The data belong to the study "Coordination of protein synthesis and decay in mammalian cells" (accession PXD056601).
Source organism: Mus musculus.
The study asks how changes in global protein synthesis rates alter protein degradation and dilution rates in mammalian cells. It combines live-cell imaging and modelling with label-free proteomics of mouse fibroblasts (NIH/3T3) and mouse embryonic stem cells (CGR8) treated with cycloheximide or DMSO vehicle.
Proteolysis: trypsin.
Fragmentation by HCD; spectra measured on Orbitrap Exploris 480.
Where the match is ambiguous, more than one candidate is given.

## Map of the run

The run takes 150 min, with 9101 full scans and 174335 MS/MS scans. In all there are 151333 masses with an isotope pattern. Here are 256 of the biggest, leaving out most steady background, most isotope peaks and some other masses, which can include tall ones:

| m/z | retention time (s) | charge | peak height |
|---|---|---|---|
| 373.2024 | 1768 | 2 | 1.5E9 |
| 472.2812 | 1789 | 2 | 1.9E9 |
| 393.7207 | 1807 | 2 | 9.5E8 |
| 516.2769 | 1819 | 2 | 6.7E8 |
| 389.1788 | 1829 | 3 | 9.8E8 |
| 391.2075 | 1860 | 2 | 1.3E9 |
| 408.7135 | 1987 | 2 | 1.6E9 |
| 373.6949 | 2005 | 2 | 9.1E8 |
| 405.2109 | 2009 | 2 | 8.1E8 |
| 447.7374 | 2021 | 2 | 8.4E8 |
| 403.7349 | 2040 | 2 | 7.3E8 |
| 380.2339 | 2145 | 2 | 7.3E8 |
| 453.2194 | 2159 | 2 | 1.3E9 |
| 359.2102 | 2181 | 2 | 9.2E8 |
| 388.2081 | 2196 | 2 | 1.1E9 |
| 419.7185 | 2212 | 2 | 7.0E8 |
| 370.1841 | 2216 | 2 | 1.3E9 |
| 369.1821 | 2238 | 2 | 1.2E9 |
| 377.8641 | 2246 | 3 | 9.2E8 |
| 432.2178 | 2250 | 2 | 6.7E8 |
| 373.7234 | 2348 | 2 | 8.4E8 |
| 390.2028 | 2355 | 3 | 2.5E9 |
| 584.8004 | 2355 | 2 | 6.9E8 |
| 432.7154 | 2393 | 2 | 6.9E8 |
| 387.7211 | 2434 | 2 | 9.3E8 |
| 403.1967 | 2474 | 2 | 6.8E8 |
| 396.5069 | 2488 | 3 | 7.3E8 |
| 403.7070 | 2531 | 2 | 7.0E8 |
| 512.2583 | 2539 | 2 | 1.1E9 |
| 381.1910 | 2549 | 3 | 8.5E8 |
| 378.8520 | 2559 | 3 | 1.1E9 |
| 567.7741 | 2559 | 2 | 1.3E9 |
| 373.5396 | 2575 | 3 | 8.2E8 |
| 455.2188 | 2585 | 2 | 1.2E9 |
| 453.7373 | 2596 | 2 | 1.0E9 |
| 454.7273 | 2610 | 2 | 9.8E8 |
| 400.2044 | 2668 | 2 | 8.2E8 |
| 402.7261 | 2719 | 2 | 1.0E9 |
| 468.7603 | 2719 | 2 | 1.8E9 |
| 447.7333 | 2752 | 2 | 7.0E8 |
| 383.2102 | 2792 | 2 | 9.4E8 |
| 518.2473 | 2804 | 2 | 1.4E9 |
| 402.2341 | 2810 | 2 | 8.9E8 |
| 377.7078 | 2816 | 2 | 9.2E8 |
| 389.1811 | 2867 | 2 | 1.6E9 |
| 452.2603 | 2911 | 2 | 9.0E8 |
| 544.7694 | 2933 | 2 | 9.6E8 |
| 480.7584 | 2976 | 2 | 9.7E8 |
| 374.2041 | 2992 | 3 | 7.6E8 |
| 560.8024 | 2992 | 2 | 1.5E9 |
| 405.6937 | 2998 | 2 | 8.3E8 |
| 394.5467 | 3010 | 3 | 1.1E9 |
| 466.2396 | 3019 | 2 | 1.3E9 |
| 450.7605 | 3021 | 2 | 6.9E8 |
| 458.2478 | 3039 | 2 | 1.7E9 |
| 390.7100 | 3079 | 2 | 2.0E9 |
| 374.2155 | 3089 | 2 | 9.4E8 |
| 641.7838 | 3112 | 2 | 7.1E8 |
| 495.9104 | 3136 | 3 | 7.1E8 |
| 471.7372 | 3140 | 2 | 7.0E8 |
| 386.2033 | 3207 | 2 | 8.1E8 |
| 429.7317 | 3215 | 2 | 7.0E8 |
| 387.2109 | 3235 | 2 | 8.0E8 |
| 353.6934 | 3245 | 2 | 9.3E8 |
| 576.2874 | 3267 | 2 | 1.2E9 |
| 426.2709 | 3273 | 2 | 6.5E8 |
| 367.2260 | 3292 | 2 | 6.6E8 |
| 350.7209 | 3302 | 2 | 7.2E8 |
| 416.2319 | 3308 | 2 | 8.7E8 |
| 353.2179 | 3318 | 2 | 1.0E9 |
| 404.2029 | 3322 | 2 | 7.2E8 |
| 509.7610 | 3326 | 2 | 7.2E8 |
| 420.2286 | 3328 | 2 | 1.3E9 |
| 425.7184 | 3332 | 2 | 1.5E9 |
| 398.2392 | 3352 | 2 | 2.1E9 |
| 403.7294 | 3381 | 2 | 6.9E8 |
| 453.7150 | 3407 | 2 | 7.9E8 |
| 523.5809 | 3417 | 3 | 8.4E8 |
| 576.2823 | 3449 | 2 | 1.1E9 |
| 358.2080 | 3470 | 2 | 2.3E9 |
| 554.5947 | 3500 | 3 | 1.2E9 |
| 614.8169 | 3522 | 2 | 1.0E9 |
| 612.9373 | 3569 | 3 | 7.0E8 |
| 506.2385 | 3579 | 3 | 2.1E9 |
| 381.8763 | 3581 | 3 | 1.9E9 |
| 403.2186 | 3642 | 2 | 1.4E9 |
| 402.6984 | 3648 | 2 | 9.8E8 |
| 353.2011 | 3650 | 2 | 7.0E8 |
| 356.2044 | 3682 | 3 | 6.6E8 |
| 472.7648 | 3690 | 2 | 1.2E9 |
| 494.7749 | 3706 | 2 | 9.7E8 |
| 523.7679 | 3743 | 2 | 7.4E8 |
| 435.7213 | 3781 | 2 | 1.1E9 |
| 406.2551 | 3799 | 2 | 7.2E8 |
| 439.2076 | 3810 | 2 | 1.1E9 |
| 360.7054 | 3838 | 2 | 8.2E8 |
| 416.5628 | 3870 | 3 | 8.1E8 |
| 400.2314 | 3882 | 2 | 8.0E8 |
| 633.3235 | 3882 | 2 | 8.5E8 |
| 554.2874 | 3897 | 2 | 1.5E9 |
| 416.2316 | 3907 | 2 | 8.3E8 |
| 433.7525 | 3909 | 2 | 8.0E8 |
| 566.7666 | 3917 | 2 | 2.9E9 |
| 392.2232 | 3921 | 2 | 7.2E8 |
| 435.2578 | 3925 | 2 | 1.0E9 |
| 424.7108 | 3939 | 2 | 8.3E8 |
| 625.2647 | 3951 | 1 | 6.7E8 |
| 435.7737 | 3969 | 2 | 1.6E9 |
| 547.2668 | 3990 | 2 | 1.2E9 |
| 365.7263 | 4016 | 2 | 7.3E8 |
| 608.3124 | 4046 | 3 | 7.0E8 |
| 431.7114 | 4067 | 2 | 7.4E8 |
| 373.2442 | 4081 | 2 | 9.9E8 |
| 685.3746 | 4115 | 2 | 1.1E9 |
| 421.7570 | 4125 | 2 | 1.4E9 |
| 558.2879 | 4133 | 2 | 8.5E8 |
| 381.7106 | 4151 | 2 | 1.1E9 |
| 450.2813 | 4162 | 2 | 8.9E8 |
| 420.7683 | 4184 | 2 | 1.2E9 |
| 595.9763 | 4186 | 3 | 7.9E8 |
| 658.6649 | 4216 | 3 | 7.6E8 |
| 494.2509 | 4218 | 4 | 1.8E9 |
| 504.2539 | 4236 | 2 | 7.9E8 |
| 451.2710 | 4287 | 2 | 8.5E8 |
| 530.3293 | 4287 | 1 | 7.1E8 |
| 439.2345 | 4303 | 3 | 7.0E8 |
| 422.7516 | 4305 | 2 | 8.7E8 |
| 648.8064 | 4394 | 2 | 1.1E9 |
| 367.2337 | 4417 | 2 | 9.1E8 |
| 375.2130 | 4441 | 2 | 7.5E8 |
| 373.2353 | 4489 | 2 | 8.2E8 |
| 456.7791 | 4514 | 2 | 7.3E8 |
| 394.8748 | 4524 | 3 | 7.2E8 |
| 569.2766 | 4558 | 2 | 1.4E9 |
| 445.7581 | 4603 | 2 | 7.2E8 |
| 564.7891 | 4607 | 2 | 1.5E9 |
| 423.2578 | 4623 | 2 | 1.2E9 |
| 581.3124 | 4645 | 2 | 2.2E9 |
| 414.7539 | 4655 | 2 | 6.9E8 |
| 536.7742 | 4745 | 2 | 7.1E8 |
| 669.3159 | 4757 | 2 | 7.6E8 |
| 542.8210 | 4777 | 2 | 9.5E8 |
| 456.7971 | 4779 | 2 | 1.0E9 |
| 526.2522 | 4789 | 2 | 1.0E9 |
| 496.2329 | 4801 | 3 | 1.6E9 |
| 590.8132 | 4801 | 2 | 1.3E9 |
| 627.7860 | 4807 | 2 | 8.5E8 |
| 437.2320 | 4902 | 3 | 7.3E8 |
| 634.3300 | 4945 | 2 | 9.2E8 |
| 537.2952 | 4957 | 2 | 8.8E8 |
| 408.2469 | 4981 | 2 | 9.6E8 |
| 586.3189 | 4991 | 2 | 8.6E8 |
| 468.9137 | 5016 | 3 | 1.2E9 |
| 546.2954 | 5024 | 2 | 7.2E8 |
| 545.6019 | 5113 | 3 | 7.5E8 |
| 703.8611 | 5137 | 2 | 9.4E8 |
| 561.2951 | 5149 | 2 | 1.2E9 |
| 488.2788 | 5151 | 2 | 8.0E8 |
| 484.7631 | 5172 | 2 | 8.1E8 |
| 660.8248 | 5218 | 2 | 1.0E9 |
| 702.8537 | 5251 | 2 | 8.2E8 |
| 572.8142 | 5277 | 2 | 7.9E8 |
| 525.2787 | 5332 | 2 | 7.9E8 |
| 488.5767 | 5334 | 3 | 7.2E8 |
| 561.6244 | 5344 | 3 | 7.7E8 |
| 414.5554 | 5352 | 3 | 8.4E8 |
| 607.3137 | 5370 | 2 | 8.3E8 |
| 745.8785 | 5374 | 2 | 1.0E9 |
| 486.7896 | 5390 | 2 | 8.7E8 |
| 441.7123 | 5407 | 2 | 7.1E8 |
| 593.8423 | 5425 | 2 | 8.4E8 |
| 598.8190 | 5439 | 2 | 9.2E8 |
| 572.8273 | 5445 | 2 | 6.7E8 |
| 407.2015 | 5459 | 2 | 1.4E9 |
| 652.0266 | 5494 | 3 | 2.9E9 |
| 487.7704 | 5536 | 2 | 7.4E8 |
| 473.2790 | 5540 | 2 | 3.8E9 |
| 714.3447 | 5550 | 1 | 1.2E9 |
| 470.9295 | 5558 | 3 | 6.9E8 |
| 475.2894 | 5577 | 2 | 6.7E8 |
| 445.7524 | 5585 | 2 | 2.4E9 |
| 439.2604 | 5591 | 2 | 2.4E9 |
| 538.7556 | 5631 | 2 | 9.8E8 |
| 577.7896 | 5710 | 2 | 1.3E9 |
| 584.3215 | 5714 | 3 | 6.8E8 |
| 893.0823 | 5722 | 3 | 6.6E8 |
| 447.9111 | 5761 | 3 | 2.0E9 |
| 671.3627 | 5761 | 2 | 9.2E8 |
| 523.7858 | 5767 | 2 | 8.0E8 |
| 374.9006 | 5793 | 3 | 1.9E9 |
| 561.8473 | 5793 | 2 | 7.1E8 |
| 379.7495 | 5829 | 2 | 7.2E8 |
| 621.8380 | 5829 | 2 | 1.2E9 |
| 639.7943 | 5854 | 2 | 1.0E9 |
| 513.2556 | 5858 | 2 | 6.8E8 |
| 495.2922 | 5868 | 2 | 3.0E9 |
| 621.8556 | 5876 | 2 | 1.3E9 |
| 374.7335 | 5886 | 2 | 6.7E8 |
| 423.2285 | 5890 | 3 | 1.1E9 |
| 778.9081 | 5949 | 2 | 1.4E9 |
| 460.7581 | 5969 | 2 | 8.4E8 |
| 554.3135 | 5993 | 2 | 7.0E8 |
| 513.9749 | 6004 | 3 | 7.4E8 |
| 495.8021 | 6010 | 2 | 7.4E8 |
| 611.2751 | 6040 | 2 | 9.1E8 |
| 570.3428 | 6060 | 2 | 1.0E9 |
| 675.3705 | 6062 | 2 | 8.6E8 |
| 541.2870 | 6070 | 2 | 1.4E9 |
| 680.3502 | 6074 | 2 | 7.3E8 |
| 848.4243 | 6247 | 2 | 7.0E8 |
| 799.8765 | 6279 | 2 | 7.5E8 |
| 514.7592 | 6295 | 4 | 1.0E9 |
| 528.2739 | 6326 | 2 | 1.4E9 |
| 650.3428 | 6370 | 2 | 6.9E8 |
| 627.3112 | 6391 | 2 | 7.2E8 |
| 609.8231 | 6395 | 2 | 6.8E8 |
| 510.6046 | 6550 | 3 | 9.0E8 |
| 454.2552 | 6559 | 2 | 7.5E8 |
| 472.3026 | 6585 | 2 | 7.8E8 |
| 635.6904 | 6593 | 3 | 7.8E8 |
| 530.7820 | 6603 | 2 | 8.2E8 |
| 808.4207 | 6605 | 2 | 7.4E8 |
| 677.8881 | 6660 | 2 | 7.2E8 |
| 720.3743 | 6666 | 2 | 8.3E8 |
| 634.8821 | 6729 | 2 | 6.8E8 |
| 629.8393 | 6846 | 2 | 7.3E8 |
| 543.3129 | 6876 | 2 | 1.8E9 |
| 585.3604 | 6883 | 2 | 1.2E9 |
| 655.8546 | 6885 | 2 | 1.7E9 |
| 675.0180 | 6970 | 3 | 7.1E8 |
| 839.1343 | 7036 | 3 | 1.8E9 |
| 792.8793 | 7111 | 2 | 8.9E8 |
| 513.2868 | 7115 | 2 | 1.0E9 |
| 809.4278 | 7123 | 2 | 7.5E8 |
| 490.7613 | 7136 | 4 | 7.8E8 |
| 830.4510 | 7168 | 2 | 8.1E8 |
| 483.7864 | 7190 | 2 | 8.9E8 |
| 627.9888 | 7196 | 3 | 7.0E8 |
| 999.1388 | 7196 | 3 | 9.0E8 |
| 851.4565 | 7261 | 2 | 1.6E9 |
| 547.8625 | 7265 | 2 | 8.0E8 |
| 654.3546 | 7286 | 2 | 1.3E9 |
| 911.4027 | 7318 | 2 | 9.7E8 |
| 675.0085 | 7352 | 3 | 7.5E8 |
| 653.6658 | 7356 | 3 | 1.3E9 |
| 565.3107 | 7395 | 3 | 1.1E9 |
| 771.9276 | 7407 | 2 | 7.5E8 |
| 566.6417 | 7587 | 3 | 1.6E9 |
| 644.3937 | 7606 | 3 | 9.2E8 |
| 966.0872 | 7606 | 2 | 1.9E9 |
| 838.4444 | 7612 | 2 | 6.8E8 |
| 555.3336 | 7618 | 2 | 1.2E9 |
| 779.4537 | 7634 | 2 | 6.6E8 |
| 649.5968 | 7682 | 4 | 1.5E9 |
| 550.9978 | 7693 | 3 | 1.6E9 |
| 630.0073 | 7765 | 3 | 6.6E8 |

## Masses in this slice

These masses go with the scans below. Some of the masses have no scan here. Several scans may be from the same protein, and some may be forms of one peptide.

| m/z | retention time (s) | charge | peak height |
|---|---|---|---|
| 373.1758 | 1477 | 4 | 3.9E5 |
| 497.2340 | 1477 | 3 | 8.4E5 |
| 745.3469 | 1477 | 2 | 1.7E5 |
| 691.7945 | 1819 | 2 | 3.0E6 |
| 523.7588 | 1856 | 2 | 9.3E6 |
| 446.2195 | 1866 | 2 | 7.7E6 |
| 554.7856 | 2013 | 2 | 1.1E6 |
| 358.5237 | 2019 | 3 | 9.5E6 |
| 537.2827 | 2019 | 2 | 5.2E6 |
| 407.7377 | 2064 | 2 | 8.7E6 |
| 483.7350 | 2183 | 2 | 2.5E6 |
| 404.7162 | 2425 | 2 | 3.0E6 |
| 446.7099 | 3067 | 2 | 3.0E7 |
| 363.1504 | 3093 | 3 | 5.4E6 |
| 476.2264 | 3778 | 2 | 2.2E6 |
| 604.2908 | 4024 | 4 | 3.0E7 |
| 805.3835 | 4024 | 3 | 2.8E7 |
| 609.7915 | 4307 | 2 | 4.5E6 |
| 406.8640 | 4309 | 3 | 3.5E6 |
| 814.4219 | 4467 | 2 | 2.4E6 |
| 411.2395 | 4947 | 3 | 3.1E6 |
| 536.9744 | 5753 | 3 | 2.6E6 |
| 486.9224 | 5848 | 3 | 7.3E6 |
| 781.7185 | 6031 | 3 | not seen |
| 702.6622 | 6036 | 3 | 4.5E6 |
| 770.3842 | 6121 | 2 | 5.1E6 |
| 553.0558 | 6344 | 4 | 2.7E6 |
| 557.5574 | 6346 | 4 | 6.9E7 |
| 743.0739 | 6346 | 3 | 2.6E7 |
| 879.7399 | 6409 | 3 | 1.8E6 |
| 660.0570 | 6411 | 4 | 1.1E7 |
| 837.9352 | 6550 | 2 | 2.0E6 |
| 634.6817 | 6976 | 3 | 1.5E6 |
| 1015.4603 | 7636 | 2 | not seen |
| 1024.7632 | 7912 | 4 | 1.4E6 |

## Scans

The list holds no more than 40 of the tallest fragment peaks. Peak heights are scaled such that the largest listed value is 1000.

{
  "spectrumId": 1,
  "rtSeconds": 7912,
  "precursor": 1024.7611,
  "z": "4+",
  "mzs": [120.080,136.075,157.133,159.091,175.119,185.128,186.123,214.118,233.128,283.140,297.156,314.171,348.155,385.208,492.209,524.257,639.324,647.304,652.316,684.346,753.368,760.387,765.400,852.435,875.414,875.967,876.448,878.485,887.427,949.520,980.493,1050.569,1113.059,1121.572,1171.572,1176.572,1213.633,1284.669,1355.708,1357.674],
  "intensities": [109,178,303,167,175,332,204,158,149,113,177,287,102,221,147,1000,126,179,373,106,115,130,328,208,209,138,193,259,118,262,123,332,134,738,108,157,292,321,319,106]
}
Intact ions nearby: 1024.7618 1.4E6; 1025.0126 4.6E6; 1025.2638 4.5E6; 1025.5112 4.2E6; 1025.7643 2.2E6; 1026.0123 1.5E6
Possible sequences:
1. ALEAFDLDPAQWGVNVQPYSGSPANLAAYTALLQPHDR (0.99)
Fragment ions: 120.080 is imm F; 136.075 is imm Y; 157.133 is a2; 159.091 is imm W; 175.119 is y1; 185.128 is b2; 186.123 is int VN-CO; 214.118 is int VN; 283.140 is int PAN; 297.156 is int PAQ; 314.171 is b3; 348.155 is int EAF; 385.208 is b4; 492.209 is int PYSGS; 524.257 is y4; 639.324 is int PAQWGV; 647.304 is b6; 652.316 is y5; 760.387 is b7; 765.400 is y6; 875.414 is b8; 875.967 is y16^2; 878.485 is y7; 949.520 is y8; 1050.569 is y9; 1113.059 is y21-NH3^2; 1121.572 is y21^2; 1171.572 is b11; 1213.633 is y10; 1284.669 is y11; 1355.708 is y12

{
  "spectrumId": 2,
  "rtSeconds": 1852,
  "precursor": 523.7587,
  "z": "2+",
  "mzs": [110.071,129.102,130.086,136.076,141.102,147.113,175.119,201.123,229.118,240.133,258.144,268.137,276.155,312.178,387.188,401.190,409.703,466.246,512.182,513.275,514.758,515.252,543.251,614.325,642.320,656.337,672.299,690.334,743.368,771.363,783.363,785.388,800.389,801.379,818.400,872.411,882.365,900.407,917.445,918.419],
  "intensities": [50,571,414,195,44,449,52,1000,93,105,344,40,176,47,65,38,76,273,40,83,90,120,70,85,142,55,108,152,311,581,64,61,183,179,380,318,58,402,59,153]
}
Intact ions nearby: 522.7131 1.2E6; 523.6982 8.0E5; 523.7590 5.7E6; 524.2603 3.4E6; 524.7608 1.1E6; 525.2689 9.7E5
Possible sequences:
1. DIQREEEK (0.99)
Fragment ions: 129.102 is y1-H2O; 130.086 is y1-NH3; 147.113 is y1; 201.123 is a2; 229.118 is b2; 258.144 is y2-H2O; 276.155 is y2; 387.188 is y3-H2O; 401.190 is y6-NH3^2; 409.703 is y6^2; 466.246 is y7^2; 513.275 is b4; 514.758 is p-H2O^2; 543.251 is int QREE; 614.325 is a5; 642.320 is b5; 743.368 is a6; 771.363 is b6; 800.389 is y6-H2O; 801.379 is y6-NH3; 818.400 is y6; 872.411 is a7; 900.407 is b7

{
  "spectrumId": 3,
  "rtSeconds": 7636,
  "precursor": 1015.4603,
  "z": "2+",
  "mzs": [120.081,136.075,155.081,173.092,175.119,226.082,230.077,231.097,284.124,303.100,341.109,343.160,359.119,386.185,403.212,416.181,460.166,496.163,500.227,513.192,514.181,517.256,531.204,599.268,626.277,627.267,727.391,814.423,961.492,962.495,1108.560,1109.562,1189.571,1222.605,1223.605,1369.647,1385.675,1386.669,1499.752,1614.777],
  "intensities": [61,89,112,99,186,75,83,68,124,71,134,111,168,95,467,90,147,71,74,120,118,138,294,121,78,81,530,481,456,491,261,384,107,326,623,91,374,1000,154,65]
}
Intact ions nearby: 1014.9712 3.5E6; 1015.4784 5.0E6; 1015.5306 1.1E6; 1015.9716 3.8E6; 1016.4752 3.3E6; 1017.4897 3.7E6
Possible sequences:
1. ATENDIYN[Deamidated]FFSPLNPMR (0.80)
Fragment ions: 120.081 is imm F; 136.075 is imm Y; 155.081 is b2-H2O; 173.092 is b2; 175.119 is y1; 230.077 is int ND; 231.097 is int TE; 284.124 is b3-H2O; 341.109 is int END-H2O; 343.160 is int NDI; 359.119 is int END; 386.185 is y3-NH3; 403.212 is y3; 416.181 is b4; 460.166 is int TEND; 500.227 is y4-NH3; 513.192 is b5-H2O; 514.181 is b5-NH3; 517.256 is y4; 531.204 is b5; 626.277 is b6-H2O; 627.267 is b6-NH3; 727.391 is y6; 814.423 is y7; 961.492 is y8; 962.495 is y8 13C; 1108.560 is y9; 1614.777 is y13

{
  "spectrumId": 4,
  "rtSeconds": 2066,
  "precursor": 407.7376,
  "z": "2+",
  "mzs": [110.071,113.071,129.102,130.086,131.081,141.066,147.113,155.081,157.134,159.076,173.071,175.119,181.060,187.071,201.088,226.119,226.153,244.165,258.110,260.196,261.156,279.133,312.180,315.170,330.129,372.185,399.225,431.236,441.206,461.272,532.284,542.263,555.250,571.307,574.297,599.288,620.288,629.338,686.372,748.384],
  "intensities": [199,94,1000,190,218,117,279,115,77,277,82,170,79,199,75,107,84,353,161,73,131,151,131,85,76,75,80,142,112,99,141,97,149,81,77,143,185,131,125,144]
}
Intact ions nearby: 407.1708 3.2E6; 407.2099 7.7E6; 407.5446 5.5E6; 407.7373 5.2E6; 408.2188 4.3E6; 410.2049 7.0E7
Possible sequences:
1. KAEEIPK (0.98)
Fragment ions: 129.102 is y1-H2O; 130.086 is y1-NH3; 147.113 is y1; 226.153 is y2-H2O; 244.165 is y2; 399.225 is p-NH3^2; 441.206 is b4-NH3; 571.307 is b5; 686.372 is y6

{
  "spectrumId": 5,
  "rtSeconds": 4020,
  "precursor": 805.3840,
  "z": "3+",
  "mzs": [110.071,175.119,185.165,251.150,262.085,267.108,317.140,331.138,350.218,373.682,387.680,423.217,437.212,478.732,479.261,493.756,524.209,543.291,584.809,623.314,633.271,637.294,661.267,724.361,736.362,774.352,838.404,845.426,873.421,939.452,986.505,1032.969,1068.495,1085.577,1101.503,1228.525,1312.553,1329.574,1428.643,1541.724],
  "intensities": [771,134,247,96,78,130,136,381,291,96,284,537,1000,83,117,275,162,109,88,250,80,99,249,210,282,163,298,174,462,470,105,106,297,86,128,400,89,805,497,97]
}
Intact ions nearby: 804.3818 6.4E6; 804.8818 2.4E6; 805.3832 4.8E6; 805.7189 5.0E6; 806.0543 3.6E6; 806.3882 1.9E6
Possible sequences:
1. VLHEAEGHIVTC[Carbamidomethyl]ETNTGEVYR (0.99)
Fragment ions: 110.071 is imm H; 175.119 is y1; 185.165 is a2; 251.150 is int LH; 262.085 is int TC[Carbamidomethyl]; 267.108 is int HE; 350.218 is b3; 437.212 is b8^2; 479.261 is b4; 493.756 is b9^2; 543.291 is b10^2; 584.809 is b11-H2O^2; 623.314 is y5; 724.361 is y6; 736.362 is b7; 838.404 is y7; 845.426 is a8; 873.421 is b8; 939.452 is y8; 986.505 is b9; 1032.969 is y18^2; 1068.495 is y9; 1085.577 is b10; 1101.503 is y19^2; 1228.525 is y10; 1312.553 is y11-NH3; 1329.574 is y11; 1428.643 is y12; 1541.724 is y13

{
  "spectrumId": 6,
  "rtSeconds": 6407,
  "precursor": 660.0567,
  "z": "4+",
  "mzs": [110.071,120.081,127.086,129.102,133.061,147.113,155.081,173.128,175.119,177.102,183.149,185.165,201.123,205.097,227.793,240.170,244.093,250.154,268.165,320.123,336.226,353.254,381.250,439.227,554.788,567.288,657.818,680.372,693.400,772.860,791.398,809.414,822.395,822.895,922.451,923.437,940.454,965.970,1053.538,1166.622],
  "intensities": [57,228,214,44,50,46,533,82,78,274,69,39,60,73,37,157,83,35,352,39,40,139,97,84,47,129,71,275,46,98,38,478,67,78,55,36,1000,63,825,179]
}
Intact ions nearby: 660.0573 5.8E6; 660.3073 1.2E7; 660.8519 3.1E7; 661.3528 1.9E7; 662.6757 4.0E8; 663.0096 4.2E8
Possible sequences:
1. GFDQQMSSLVTEHMESHGTQFLK (0.90)
Fragment ions: 110.071 is imm H; 120.081 is imm F; 129.102 is y1-H2O; 147.113 is y1; 177.102 is a2; 205.097 is b2; 268.165 is y4^2; 320.123 is b3; 657.818 is y11^2; 772.860 is y13^2; 822.395 is y14^2; 822.895 is y14^2 13C; 922.451 is y16^2; 965.970 is y17^2
Probably mixed in: GPILMELQTYR, charge 2, m/z 660.85; its peaks: 155.081 is b2; 175.119 is y1; 381.250 is b4; 439.227 is y3; 567.288 is y4; 680.372 is y5; 809.414 is y6; 940.454 is y7; 1053.538 is y8; 1166.622 is y9

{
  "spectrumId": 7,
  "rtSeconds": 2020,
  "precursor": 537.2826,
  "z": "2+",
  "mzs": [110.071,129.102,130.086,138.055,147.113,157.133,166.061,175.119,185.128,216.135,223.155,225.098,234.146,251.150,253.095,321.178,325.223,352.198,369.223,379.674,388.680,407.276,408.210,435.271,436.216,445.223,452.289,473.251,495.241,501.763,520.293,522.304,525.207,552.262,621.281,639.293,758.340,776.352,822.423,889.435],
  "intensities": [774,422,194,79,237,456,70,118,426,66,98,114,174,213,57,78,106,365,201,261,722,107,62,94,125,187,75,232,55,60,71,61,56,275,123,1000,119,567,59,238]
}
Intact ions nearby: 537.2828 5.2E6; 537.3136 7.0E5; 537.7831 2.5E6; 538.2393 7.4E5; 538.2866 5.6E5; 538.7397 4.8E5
Possible sequences:
1. ALLHSGSSSSK (0.99)
Fragment ions: 110.071 is imm H; 129.102 is y1-H2O; 130.086 is y1-NH3; 147.113 is y1; 157.133 is a2; 185.128 is b2; 216.135 is y2-H2O; 223.155 is int LH-CO; 225.098 is int HS; 234.146 is y2; 251.150 is int LH; 321.178 is y3; 379.674 is y8-H2O^2; 388.680 is y8^2; 407.276 is a4; 408.210 is y4; 435.271 is b4; 436.216 is y9-H2O^2; 445.223 is y9^2; 495.241 is y5; 501.763 is y10^2; 522.304 is b5; 552.262 is y6; 621.281 is y7-H2O; 639.293 is y7; 758.340 is y8-H2O; 776.352 is y8; 889.435 is y9

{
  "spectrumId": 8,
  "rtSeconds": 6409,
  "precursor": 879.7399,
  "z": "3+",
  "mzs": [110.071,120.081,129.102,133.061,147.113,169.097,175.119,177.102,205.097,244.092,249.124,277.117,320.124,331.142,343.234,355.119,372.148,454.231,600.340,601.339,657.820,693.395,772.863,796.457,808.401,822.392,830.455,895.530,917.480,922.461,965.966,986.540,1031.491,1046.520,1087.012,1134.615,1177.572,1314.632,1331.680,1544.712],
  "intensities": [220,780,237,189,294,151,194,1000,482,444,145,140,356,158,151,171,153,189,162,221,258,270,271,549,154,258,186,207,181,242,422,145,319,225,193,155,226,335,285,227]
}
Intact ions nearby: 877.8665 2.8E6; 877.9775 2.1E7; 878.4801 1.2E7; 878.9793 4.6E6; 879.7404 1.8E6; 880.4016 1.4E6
The same neutral mass as scan 6, in a different charge state and at about the same time. The peaks in common include that scan's b2, b3, y1, y11^2, y13^2, y14^2, y16^2 and y17^2.
Possible sequences:
1. GFDQQMSSLVTEHMESHGTQFLK (0.99)
Fragment ions: 110.071 is imm H; 120.081 is imm F; 129.102 is y1-H2O; 147.113 is y1; 177.102 is a2; 205.097 is b2; 244.092 is int DQ; 320.124 is b3; 657.820 is y11^2; 693.395 is y6; 772.863 is y13^2; 822.392 is y14^2; 830.455 is y7; 917.480 is y8; 922.461 is y16^2; 965.966 is y17^2; 1031.491 is y18^2; 1046.520 is y9; 1087.012 is y19-NH3^2; 1177.572 is y10; 1314.632 is y11; 1544.712 is y13

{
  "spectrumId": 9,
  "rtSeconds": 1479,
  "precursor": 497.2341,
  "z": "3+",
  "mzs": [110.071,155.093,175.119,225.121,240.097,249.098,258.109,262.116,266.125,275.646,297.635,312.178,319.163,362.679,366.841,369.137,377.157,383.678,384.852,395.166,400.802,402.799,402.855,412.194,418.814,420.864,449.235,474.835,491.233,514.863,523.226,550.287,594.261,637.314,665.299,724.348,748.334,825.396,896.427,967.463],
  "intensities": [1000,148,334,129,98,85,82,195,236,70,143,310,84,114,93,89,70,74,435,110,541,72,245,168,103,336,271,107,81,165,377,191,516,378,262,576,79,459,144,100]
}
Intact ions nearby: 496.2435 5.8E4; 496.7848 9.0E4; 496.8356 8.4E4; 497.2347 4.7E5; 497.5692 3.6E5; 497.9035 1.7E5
Possible sequences:
1. HQEQAATSSTHHR (0.99)
Fragment ions: 110.071 is imm H; 175.119 is y1; 225.121 is y3^2; 240.097 is int QE-H2O; 249.098 is b2-NH3; 258.109 is int QE; 262.116 is b4^2; 266.125 is b2; 275.646 is y4^2; 297.635 is b5^2; 312.178 is y2; 319.163 is y5^2; 362.679 is y6^2; 377.157 is b3-H2O; 383.678 is b7^2; 395.166 is b3; 449.235 is y3; 491.233 is p-H2O^3; 523.226 is b4; 550.287 is y4; 594.261 is b5; 637.314 is y5; 665.299 is b6; 724.348 is y6; 748.334 is b7-H2O; 825.396 is y7; 896.427 is y8; 967.463 is y9

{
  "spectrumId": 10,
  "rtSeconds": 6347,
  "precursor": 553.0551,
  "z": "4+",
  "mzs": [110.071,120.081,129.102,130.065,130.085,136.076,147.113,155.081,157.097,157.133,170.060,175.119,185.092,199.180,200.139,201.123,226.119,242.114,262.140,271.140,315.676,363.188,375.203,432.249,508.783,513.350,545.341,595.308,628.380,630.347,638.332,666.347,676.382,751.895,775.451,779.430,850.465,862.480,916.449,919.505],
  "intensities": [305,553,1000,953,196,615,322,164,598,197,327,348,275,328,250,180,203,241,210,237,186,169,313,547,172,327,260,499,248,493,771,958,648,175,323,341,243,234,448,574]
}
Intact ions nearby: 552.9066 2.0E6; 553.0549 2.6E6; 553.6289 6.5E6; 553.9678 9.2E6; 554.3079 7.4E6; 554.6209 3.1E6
Possible sequences:
1. GYSLVSGGT[Dehydrated]DTHLVLVDLRPK (0.10)
2. GYSLVSGGTDT[Dehydrated]HLVLVDLRPK (0.10)
3. GYSLVSGGTD[Dehydrated]THLVLVDLRPK (0.10)
4. GYSLVS[Dehydrated]GGTDTHLVLVDLRPK (0.05)
The doubt is over which residue is modified.
Fragment ions (first sequence): 110.071 is imm H; 129.102 is y1-H2O; 130.085 is y1-NH3; 136.076 is imm Y; 147.113 is y1; 513.350 is y4; 628.380 is y5

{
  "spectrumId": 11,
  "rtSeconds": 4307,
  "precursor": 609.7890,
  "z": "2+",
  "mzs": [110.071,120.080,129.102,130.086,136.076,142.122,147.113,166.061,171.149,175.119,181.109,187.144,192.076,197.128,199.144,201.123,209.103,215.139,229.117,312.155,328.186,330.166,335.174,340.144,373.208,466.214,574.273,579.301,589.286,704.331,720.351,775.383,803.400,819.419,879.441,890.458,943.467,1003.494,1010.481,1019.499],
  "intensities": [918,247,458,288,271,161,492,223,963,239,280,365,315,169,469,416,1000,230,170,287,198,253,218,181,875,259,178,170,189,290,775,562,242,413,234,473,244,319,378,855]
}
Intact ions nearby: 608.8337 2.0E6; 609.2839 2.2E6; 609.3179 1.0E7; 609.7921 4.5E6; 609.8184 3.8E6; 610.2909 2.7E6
Possible sequences:
1. AHMNSVLMGMK (0.90)
Fragment ions: 110.071 is imm H; 129.102 is y1-H2O; 130.086 is y1-NH3; 147.113 is y1; 181.109 is a2; 209.103 is b2; 335.174 is y3; 340.144 is b3; 466.214 is y4; 574.273 is y10^2; 579.301 is y5; 879.441 is y8; 1010.481 is y9

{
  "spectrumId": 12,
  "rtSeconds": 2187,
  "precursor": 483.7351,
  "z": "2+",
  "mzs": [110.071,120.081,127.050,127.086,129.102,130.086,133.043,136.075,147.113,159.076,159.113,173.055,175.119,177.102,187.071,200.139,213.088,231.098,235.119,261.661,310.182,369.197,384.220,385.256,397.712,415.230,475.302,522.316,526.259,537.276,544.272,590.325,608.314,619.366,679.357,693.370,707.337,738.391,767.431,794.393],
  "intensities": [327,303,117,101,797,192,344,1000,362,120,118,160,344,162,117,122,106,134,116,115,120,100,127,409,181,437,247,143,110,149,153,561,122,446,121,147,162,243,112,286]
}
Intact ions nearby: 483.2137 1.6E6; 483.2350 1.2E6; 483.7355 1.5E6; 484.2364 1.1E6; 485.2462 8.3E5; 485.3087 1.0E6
Possible sequences:
1. ATDAAYQAR (0.95)
Fragment ions: 136.075 is imm Y; 175.119 is y1; 537.276 is y4; 608.314 is y5; 679.357 is y6

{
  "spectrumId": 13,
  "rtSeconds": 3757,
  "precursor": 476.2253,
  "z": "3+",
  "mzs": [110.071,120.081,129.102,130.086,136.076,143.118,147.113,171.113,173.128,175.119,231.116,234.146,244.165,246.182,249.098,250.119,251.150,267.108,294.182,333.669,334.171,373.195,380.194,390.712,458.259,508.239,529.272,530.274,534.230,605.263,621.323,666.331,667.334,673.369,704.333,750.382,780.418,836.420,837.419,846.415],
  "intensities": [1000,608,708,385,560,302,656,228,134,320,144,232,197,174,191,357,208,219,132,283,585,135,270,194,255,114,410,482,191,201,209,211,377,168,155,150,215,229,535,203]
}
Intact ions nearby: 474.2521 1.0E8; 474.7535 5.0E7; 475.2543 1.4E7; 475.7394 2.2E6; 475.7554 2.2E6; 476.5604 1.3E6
Possible sequences: no reliable match

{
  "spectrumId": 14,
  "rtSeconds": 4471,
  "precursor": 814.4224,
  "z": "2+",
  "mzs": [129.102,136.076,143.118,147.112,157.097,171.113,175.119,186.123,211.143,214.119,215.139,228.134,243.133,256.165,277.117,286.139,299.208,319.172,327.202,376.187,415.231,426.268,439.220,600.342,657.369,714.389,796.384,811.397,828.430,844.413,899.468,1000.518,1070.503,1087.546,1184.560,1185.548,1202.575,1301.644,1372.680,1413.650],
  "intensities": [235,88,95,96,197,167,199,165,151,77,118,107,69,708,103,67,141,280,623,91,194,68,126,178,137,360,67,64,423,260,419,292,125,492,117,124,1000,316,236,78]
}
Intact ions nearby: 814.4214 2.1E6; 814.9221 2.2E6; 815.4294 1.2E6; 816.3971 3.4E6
Possible sequences:
1. GVVAVDSTANGGPALGSR (0.99)
Fragment ions: 129.102 is a2; 143.118 is int VA-CO; 157.097 is b2; 171.113 is int VA; 175.119 is y1; 256.165 is b3; 286.139 is int AVD; 299.208 is a4; 319.172 is y3; 327.202 is b4; 415.231 is y4-NH3; 426.268 is b5; 600.342 is y6; 657.369 is y7; 714.389 is y8; 811.397 is y9-NH3; 828.430 is y9; 899.468 is y10; 1000.518 is y11; 1087.546 is y12; 1184.560 is y13-H2O; 1185.548 is y13-NH3; 1202.575 is y13; 1301.644 is y14; 1372.680 is y15

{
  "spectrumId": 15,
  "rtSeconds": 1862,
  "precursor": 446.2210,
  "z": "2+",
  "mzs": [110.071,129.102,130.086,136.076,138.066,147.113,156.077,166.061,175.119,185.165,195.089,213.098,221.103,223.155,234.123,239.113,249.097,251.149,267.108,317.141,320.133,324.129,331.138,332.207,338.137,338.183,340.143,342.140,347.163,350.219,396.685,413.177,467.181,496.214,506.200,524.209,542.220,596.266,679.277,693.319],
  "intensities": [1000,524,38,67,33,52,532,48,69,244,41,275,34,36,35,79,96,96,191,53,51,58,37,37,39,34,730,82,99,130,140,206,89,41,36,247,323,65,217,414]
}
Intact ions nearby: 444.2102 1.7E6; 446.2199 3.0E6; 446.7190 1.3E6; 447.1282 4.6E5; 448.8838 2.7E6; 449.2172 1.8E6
Possible sequences:
1. VLHEAEGH (0.99)
Fragment ions: 110.071 is imm H; 138.066 is y1-H2O; 156.077 is y1; 185.165 is a2; 195.089 is y2-H2O; 213.098 is y2; 223.155 is int LH-CO; 239.113 is int HE-CO; 249.097 is int HE-H2O; 251.149 is int LH; 267.108 is int HE; 324.129 is y3-H2O; 331.138 is y6-H2O^2; 332.207 is b3-H2O; 340.143 is y6^2; 342.140 is y3; 350.219 is b3; 396.685 is y7^2; 413.177 is y4; 524.209 is y5-H2O; 542.220 is y5; 679.277 is y6

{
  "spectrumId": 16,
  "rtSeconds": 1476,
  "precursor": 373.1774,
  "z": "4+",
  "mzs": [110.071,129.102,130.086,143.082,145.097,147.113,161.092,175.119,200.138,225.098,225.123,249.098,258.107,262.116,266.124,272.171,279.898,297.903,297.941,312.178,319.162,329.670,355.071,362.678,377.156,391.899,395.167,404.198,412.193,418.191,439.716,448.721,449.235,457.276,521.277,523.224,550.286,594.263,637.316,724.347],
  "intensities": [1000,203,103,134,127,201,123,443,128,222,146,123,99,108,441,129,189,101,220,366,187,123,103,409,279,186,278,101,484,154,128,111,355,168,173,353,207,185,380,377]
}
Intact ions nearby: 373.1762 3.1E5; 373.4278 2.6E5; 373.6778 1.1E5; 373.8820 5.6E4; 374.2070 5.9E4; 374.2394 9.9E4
Same neutral mass as scan 9, in a different charge state and at about the same time. Shared peaks include that scan's y2, y3, y3^2, y4, y5, y5^2, y6 and y6^2.
Possible sequences:
1. HQEQAATSSTHHR (0.99)
Fragment ions: 110.071 is imm H; 143.082 is int AA; 175.119 is y1; 225.123 is y3^2; 249.098 is b2-NH3; 258.107 is int QE; 262.116 is b4^2; 266.124 is b2; 312.178 is y2; 319.162 is y5^2; 362.678 is y6^2; 377.156 is b3-H2O; 395.167 is b3; 404.198 is y7-H2O^2; 418.191 is b8-H2O^2; 439.716 is y8-H2O^2; 448.721 is y8^2; 449.235 is y3; 523.224 is b4; 550.286 is y4; 594.263 is b5; 637.316 is y5; 724.347 is y6

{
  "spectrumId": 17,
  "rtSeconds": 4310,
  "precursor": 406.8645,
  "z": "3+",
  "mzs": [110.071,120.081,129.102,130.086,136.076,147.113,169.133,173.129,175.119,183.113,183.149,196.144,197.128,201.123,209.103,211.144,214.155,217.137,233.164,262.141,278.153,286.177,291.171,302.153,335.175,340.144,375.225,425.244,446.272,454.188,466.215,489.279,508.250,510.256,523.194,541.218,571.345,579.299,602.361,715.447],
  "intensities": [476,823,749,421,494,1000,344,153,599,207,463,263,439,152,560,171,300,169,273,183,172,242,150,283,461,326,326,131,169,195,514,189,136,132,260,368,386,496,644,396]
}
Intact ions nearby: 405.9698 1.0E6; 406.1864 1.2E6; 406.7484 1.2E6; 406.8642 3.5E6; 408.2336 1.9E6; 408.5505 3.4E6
The same neutral mass as scan 11, in a different charge state and at about the same time. The peaks in common include that scan's b2, b3, y1, y3, y4 and y5.
Possible sequences:
1. AHMNSVLMGMK (0.99)
Fragment ions: 110.071 is imm H; 129.102 is y1-H2O; 130.086 is y1-NH3; 147.113 is y1; 209.103 is b2; 278.153 is y2; 302.153 is int LMG; 335.175 is y3; 340.144 is b3; 454.188 is b4; 466.215 is y4; 541.218 is b5; 579.299 is y5

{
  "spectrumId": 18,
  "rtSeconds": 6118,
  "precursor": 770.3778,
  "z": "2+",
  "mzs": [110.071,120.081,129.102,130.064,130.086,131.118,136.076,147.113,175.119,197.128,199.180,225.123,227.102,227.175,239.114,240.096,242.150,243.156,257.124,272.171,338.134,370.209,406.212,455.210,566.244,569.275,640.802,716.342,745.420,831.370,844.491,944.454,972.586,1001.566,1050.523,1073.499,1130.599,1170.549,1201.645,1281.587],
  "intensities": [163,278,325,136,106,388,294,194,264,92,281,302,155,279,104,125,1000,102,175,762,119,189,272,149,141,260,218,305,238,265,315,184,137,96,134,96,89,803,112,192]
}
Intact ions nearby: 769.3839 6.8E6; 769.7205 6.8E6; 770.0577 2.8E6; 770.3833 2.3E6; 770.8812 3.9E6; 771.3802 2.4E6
Possible sequences:
1. IQQPELDFYC[Carbamidomethyl]VK (0.99)
Fragment ions: 120.081 is imm F; 129.102 is y1-H2O; 130.086 is y1-NH3; 136.076 is imm Y; 147.113 is y1; 225.123 is b2-NH3; 227.102 is int PE; 242.150 is b2; 257.124 is int QQ; 370.209 is b3; 406.212 is y3; 455.210 is int PELD; 569.275 is y4; 640.802 is y10-H2O^2; 716.342 is y5; 831.370 is y6; 944.454 is y7; 1073.499 is y8; 1170.549 is y9; 1281.587 is y10-NH3

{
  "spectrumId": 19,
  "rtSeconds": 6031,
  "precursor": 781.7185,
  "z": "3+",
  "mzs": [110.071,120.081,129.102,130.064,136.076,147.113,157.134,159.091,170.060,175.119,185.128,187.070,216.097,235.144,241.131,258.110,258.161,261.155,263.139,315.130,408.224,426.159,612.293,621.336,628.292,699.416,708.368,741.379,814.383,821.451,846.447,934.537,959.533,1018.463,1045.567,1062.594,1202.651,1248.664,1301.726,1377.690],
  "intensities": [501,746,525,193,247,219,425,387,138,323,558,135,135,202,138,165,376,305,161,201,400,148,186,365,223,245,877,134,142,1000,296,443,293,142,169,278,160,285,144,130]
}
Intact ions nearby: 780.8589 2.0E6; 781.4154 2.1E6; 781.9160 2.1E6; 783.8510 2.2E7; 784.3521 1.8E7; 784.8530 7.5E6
Possible sequences:
1. WVNVDHPINLGDEQLSQYSK with an M+1 precursor (0.55)
Fragment ions: 110.071 is imm H; 129.102 is y1-H2O; 136.076 is imm Y; 147.113 is y1; 159.091 is imm W; 258.161 is a2; 263.139 is y4^2; 612.293 is y5; 708.368 is y6-NH3

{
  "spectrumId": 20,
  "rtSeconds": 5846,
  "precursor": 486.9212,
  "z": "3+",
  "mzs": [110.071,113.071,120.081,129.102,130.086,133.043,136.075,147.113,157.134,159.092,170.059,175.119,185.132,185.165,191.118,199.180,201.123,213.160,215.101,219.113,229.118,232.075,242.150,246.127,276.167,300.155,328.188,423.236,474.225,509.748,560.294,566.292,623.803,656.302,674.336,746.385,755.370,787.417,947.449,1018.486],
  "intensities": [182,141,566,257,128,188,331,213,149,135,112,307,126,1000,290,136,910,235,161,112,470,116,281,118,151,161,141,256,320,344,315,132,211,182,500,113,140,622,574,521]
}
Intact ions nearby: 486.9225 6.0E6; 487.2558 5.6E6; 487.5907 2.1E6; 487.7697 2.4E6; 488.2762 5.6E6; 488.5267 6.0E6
Possible sequences:
1. IVDLAC[Carbamidomethyl]LNHFTR (0.99)
Fragment ions: 110.071 is imm H; 120.081 is imm F; 133.043 is imm C(cam); 175.119 is y1; 185.165 is a2; 201.123 is int DL-CO; 213.160 is b2; 215.101 is int VD; 229.118 is int DL; 232.075 is int AC[Carbamidomethyl]; 276.167 is y2; 300.155 is int DLA; 328.188 is b3; 423.236 is y3; 474.225 is y7^2; 509.748 is y8^2; 560.294 is y4; 566.292 is y9^2; 623.803 is y10^2; 674.336 is y5; 787.417 is y6; 947.449 is y7; 1018.486 is y8

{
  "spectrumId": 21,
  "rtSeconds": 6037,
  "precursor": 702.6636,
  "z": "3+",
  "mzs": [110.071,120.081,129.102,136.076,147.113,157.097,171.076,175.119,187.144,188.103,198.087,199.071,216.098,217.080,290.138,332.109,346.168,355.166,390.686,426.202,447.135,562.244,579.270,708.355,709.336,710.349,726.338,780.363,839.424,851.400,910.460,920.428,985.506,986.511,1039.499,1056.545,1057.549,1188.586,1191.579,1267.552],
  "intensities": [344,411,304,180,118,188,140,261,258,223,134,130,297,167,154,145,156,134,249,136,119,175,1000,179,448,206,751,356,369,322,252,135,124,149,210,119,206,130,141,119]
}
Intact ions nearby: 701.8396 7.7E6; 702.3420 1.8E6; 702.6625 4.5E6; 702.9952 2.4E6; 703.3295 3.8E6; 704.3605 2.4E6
Possible sequences:
1. HVEGQSAAASEEALFPFC[Carbamidomethyl]R (0.99)
Fragment ions: 110.071 is imm H; 120.081 is imm F; 175.119 is y1; 188.103 is int QS-CO; 198.087 is int QS-H2O; 199.071 is int SE-H2O; 216.098 is int QS; 217.080 is int SE; 290.138 is y4^2; 355.166 is b7^2; 390.686 is b8^2; 426.202 is b9^2; 562.244 is y4-NH3; 579.270 is y4; 726.338 is y5; 780.363 is b8; 839.424 is y6; 851.400 is b9; 910.460 is y7; 920.428 is b10-H2O; 1039.499 is y8; 1267.552 is b13

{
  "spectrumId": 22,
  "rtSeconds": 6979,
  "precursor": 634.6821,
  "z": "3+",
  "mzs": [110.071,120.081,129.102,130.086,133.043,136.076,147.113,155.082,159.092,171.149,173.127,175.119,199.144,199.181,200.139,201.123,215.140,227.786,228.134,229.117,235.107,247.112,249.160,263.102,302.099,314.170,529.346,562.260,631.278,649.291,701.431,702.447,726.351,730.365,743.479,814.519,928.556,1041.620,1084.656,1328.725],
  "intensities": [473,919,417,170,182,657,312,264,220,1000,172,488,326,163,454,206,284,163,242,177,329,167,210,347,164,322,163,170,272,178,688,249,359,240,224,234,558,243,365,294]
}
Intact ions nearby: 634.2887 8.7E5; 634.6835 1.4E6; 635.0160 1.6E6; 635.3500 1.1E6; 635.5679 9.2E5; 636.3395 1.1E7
Possible sequences:
1. VVDFIDEGVNIGLEVKR (0.99)
Fragment ions: 120.081 is imm F; 171.149 is a2; 175.119 is y1; 199.144 is b2; 302.099 is int DEG; 314.170 is b3; 701.431 is y6; 814.519 is y7; 928.556 is y8; 1084.656 is y10; 1328.725 is y12

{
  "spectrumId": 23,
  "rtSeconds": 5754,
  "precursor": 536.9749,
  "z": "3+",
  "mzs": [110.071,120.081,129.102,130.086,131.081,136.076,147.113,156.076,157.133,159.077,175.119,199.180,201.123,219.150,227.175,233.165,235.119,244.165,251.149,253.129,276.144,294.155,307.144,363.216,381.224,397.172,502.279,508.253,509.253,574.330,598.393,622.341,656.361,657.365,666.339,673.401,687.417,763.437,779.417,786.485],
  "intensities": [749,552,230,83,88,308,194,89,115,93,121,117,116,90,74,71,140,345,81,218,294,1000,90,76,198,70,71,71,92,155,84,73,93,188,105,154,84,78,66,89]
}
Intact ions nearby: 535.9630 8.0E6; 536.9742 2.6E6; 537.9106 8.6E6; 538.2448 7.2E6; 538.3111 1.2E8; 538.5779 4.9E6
Possible sequences:
1. ATLLSAEHIVIATGGR (0.75)
Fragment ions: 110.071 is imm H; 175.119 is y1; 574.330 is y6; 656.361 is y7-NH3; 673.401 is y7; 786.485 is y8

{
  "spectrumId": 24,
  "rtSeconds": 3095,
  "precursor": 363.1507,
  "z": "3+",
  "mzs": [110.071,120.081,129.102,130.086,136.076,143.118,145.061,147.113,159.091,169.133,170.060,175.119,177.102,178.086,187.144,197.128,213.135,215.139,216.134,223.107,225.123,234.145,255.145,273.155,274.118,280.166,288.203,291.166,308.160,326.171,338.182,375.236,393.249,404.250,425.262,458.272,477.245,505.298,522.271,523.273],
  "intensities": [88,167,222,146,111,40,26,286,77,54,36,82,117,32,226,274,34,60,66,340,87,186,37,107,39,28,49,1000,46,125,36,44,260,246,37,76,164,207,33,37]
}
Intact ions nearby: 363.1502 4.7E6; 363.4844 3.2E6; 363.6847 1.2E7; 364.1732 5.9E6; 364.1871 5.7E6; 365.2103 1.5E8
Possible sequences: not identified

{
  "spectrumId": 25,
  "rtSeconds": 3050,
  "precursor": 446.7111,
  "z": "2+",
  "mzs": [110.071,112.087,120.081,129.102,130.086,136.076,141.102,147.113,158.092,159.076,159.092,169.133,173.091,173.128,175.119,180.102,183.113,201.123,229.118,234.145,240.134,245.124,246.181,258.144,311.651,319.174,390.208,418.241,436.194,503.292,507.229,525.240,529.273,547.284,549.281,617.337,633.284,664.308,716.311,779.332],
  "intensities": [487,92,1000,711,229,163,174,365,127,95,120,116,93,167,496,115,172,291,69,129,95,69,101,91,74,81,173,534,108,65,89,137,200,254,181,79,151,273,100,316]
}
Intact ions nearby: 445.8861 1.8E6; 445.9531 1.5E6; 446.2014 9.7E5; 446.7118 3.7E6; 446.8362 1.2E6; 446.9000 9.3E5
Possible sequences:
1. LDDLC[Carbamidomethyl]TR (0.60)
2. LDDM[Oxidation]INR (0.40)
The fragments do not clearly separate these candidates.
Fragment ions (first sequence): 112.087 is imm R-NH3; 158.092 is y1-NH3; 175.119 is y1; 201.123 is a2; 229.118 is b2; 436.194 is y3; 549.281 is y4; 664.308 is y5; 779.332 is y6

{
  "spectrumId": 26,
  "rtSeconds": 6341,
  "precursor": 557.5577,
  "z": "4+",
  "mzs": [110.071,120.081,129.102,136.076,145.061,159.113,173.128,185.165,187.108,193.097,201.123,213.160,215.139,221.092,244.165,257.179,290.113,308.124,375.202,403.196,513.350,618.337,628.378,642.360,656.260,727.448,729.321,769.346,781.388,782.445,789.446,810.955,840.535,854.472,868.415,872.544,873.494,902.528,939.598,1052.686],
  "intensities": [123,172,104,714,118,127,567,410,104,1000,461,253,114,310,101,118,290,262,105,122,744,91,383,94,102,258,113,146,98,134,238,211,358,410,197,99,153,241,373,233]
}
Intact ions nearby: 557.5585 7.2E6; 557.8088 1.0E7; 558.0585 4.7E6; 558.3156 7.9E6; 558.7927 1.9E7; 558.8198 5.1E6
Possible sequences:
1. GYSLVSGGTDTHLVLVDLRPK (0.99)
Fragment ions: 110.071 is imm H; 129.102 is y1-H2O; 136.076 is imm Y; 145.061 is int SG; 159.113 is int VS-CO; 173.128 is int SL-CO; 185.165 is int LV-CO; 187.108 is int VS; 193.097 is a2; 201.123 is int SL; 213.160 is int LV; 221.092 is b2; 244.165 is y2; 257.179 is y4^2; 290.113 is b3-H2O; 308.124 is b3; 403.196 is b4-H2O; 513.350 is y4; 628.378 is y5; 727.448 is y6; 782.445 is y14^2; 810.955 is y15^2; 840.535 is y7; 854.472 is y16^2; 939.598 is y8; 1052.686 is y9

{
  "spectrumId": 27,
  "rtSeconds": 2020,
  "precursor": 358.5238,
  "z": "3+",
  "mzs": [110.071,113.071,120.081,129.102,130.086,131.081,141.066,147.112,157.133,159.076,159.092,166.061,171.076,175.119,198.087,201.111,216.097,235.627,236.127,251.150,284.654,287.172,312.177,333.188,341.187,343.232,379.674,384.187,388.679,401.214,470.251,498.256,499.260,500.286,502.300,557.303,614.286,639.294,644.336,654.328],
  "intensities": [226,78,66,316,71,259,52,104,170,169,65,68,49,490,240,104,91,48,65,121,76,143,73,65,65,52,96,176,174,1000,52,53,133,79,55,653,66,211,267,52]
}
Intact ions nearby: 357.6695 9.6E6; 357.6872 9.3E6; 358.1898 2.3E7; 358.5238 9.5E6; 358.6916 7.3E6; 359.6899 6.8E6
Same neutral mass as scan 7, in a different charge state and at about the same time. Recurring here: scan 7's y1, y7 and y8^2.
Possible sequences:
1. ALLHSGSSSSK (0.90)
Fragment ions: 110.071 is imm H; 129.102 is y1-H2O; 130.086 is y1-NH3; 147.112 is y1; 157.133 is a2; 379.674 is y8-H2O^2; 388.679 is y8^2; 639.294 is y7

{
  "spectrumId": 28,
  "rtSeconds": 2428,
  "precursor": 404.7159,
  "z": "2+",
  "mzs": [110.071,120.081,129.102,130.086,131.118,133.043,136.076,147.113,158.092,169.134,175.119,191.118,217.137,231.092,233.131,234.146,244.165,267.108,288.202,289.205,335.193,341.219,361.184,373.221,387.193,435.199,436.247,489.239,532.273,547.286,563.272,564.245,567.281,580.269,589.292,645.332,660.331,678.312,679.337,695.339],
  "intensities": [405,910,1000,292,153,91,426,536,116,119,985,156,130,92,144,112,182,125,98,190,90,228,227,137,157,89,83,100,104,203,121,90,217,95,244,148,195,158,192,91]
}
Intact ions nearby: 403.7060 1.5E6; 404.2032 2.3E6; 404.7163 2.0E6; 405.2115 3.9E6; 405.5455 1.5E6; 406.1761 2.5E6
Possible sequences:
1. LQMTSTK (0.99)
Fragment ions: 129.102 is y1-H2O; 130.086 is y1-NH3; 147.113 is y1; 335.193 is y3; 567.281 is y5; 678.312 is y6-NH3; 695.339 is y6

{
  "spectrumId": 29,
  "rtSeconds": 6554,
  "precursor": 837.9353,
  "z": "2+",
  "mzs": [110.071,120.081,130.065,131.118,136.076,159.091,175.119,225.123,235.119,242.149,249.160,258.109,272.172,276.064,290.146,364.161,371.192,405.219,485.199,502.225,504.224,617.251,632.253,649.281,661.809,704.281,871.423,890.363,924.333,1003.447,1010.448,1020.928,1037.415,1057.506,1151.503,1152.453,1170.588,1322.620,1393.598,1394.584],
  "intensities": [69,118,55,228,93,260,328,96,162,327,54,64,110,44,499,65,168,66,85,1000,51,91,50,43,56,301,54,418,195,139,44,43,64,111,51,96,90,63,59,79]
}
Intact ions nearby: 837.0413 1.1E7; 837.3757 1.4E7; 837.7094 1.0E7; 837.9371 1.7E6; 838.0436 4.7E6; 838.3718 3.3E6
Possible sequences:
1. YLQVLWQQDVEPR with an M+1 precursor (0.99)
Fragment ions: 136.076 is imm Y; 159.091 is imm W; 175.119 is y1; 249.160 is a2; 272.172 is y2; 405.219 is b3; 871.423 is y7; 1057.506 is y8; 1170.588 is y9

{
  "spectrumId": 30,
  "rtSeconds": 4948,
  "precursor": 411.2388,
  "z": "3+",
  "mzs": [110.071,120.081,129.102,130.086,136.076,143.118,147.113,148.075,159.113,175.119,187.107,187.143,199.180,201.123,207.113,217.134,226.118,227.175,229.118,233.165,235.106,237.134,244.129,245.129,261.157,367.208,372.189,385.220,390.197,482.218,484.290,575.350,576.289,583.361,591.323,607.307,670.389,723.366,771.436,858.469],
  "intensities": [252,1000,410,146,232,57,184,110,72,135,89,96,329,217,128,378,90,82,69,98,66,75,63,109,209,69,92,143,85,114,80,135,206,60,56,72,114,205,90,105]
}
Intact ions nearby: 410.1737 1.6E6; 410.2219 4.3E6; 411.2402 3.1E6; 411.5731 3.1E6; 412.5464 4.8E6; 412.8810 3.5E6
Possible sequences:
1. LLFSTSVVHTK (0.99)
Fragment ions: 110.071 is imm H; 120.081 is imm F; 129.102 is y1-H2O; 130.086 is y1-NH3; 147.113 is y1; 159.113 is int SV-CO; 187.107 is int SV; 199.180 is a2; 207.113 is int FS-CO; 227.175 is b2; 235.106 is int FS; 237.134 is int VH; 367.208 is y3-H2O; 385.220 is y3; 484.290 is y4; 583.361 is y5; 670.389 is y6; 771.436 is y7; 858.469 is y8

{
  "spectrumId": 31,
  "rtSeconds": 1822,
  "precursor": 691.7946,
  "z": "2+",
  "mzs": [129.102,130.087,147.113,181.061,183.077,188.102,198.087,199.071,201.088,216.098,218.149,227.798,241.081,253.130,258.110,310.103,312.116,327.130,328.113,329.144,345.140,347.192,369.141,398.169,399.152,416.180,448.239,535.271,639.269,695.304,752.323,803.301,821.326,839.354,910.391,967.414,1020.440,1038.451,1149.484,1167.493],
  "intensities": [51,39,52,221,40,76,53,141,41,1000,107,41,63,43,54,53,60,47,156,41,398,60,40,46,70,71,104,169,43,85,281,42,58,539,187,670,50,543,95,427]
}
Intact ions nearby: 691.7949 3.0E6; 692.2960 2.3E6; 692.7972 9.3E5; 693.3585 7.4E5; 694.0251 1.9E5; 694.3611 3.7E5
Possible sequences:
1. SQEAGASGC[Carbamidomethyl]STEAK (0.99)
Fragment ions: 129.102 is y1-H2O; 130.087 is y1-NH3; 147.113 is y1; 183.077 is int EA-H2O; 188.102 is a2; 198.087 is b2-H2O; 199.071 is b2-NH3; 201.088 is int EA; 216.098 is b2; 218.149 is y2; 258.110 is int QE; 327.130 is b3-H2O; 328.113 is b3-NH3; 329.144 is int QEA; 345.140 is b3; 347.192 is y3; 398.169 is b4-H2O; 399.152 is b4-NH3; 416.180 is b4; 448.239 is y4; 535.271 is y5; 639.269 is y13-H2O^2; 695.304 is y6; 752.323 is y7; 839.354 is y8; 910.391 is y9; 967.414 is y10; 1020.440 is y11-H2O; 1038.451 is y11; 1149.484 is y12-H2O; 1167.493 is y12

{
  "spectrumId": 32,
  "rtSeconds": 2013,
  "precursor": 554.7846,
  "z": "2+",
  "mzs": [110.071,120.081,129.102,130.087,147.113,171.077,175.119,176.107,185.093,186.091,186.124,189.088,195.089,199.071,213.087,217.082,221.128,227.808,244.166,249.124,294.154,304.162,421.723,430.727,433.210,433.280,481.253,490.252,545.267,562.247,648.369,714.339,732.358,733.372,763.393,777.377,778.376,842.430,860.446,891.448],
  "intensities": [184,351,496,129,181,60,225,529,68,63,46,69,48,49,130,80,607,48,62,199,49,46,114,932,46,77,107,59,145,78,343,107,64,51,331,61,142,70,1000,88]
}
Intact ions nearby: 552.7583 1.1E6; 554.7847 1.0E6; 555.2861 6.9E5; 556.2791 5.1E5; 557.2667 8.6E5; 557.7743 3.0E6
Possible sequences:
1. FTPDSQTGKK (0.99)
Fragment ions: 120.081 is imm F; 129.102 is y1-H2O; 130.087 is y1-NH3; 147.113 is y1; 185.093 is int PD-CO; 186.124 is int GK; 213.087 is int PD; 221.128 is a2; 249.124 is b2; 421.723 is y8-H2O^2; 430.727 is y8^2; 433.280 is y4; 481.253 is y9^2; 648.369 is y6; 763.393 is y7; 842.430 is y8-H2O; 860.446 is y8

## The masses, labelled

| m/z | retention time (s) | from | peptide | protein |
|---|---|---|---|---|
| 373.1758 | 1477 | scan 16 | HQEQAATSSTHHR | Cep170 |
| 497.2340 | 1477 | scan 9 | HQEQAATSSTHHR | Cep170 |
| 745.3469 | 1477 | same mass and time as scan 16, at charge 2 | HQEQAATSSTHHR | Cep170 |
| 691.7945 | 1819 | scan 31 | SQEAGASGC[Carbamidomethyl]STEAK | Cep170 |
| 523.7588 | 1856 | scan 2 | DIQREEEK | Chmp3 |
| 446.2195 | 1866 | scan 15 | VLHEAEGH | Snrpd3 |
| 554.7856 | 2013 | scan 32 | FTPDSQTGKK | Wtap |
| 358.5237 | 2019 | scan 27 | ALLHSGSSSSK | Cep170 |
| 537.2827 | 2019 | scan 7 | ALLHSGSSSSK | Cep170 |
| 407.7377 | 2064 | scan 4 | KAEEIPK | Cep170 |
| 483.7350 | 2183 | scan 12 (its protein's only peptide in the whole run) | ATDAAYQAR | Brd8 (rests on one peptide) |
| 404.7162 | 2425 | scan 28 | LQMTSTK | Ankrd54 |
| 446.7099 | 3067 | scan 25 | LDDLC[Carbamidomethyl]TR (uncertain) | Ankrd54, if the peptide is right |
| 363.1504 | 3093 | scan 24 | unknown | - |
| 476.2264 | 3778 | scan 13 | unknown | - |
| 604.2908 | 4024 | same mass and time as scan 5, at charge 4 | VLHEAEGHIVTC[Carbamidomethyl]ETNTGEVYR | Snrpd3 |
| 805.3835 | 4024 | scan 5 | VLHEAEGHIVTC[Carbamidomethyl]ETNTGEVYR | Snrpd3 |
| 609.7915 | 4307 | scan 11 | AHMNSVLMGMK | Chmp3 |
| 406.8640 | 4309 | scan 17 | AHMNSVLMGMK | Chmp3 |
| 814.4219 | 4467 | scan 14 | GVVAVDSTANGGPALGSR | Slc1a5 |
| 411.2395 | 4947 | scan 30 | LLFSTSVVHTK | Rnf10 |
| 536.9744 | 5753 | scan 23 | ATLLSAEHIVIATGGR (uncertain) | Txnrd2, if the peptide is right |
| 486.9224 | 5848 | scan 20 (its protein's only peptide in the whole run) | IVDLAC[Carbamidomethyl]LNHFTR | Hus1 (rests on one peptide) |
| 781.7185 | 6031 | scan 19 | WVNVDHPINLGDEQLSQYSK with an M+1 precursor (uncertain) | Rnf10, if the peptide is right |
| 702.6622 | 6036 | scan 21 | HVEGQSAAASEEALFPFC[Carbamidomethyl]R | Cep170 |
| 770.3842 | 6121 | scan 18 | IQQPELDFYC[Carbamidomethyl]VK | Mindy1 |
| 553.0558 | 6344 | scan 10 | GYSLVSGGT[Dehydrated]DTHLVLVDLRPK (only a guess) | Shmt2, if the peptide is right |
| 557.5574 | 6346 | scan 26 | GYSLVSGGTDTHLVLVDLRPK | Shmt2 |
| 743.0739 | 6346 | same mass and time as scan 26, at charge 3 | GYSLVSGGTDTHLVLVDLRPK | Shmt2 |
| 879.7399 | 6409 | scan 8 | GFDQQMSSLVTEHMESHGTQFLK | Txnrd2 |
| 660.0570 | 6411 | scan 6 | GFDQQMSSLVTEHMESHGTQFLK | Txnrd2 |
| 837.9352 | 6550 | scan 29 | YLQVLWQQDVEPR with an M+1 precursor | Ankrd54 |
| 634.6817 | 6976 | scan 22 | VVDFIDEGVNIGLEVKR | Shmt2 |
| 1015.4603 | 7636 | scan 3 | ATENDIYN[Deamidated]FFSPLNPMR (uncertain) | Hnrnph2, if the peptide is right |
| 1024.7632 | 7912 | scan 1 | ALEAFDLDPAQWGVNVQPYSGSPANLAAYTALLQPHDR | Shmt2 |

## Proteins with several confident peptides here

- Scans 1, 22 and 26: 3 peptides of Serine hydroxymethyltransferase, mitochondrial (Shmt2, Q9CZN7). These scans cover residues 123-160, 369-389 and 444-460 of its 504 residues. Scan 10 may belong here too.
- Scans 2, 11 and 17: 2 peptides of Charged multivesicular body protein 3 (Chmp3, Q9CQ10). These scans cover residues 36-43 and 82-92 of its 224 residues.
- Scans 4, 7, 9, 16, 21, 27 and 31: 5 peptides of Centrosomal protein of 170 kDa (Cep170, Q6A065). These scans cover residues 203-235, 416-428, 711-721 and 803-809 of its 1588 residues.
- Scans 5 and 15: 2 peptides of Small nuclear ribonucleoprotein Sm D3 (Snrpd3, P62320). These scans cover residues 9-29 of its 126 residues.
- Scans 28 and 29: 2 peptides of Ankyrin repeat domain-containing protein 54 (Ankrd54, Q91WK7). These scans cover residues 66-78 and 267-273 of its 299 residues. Scan 25 may belong here too.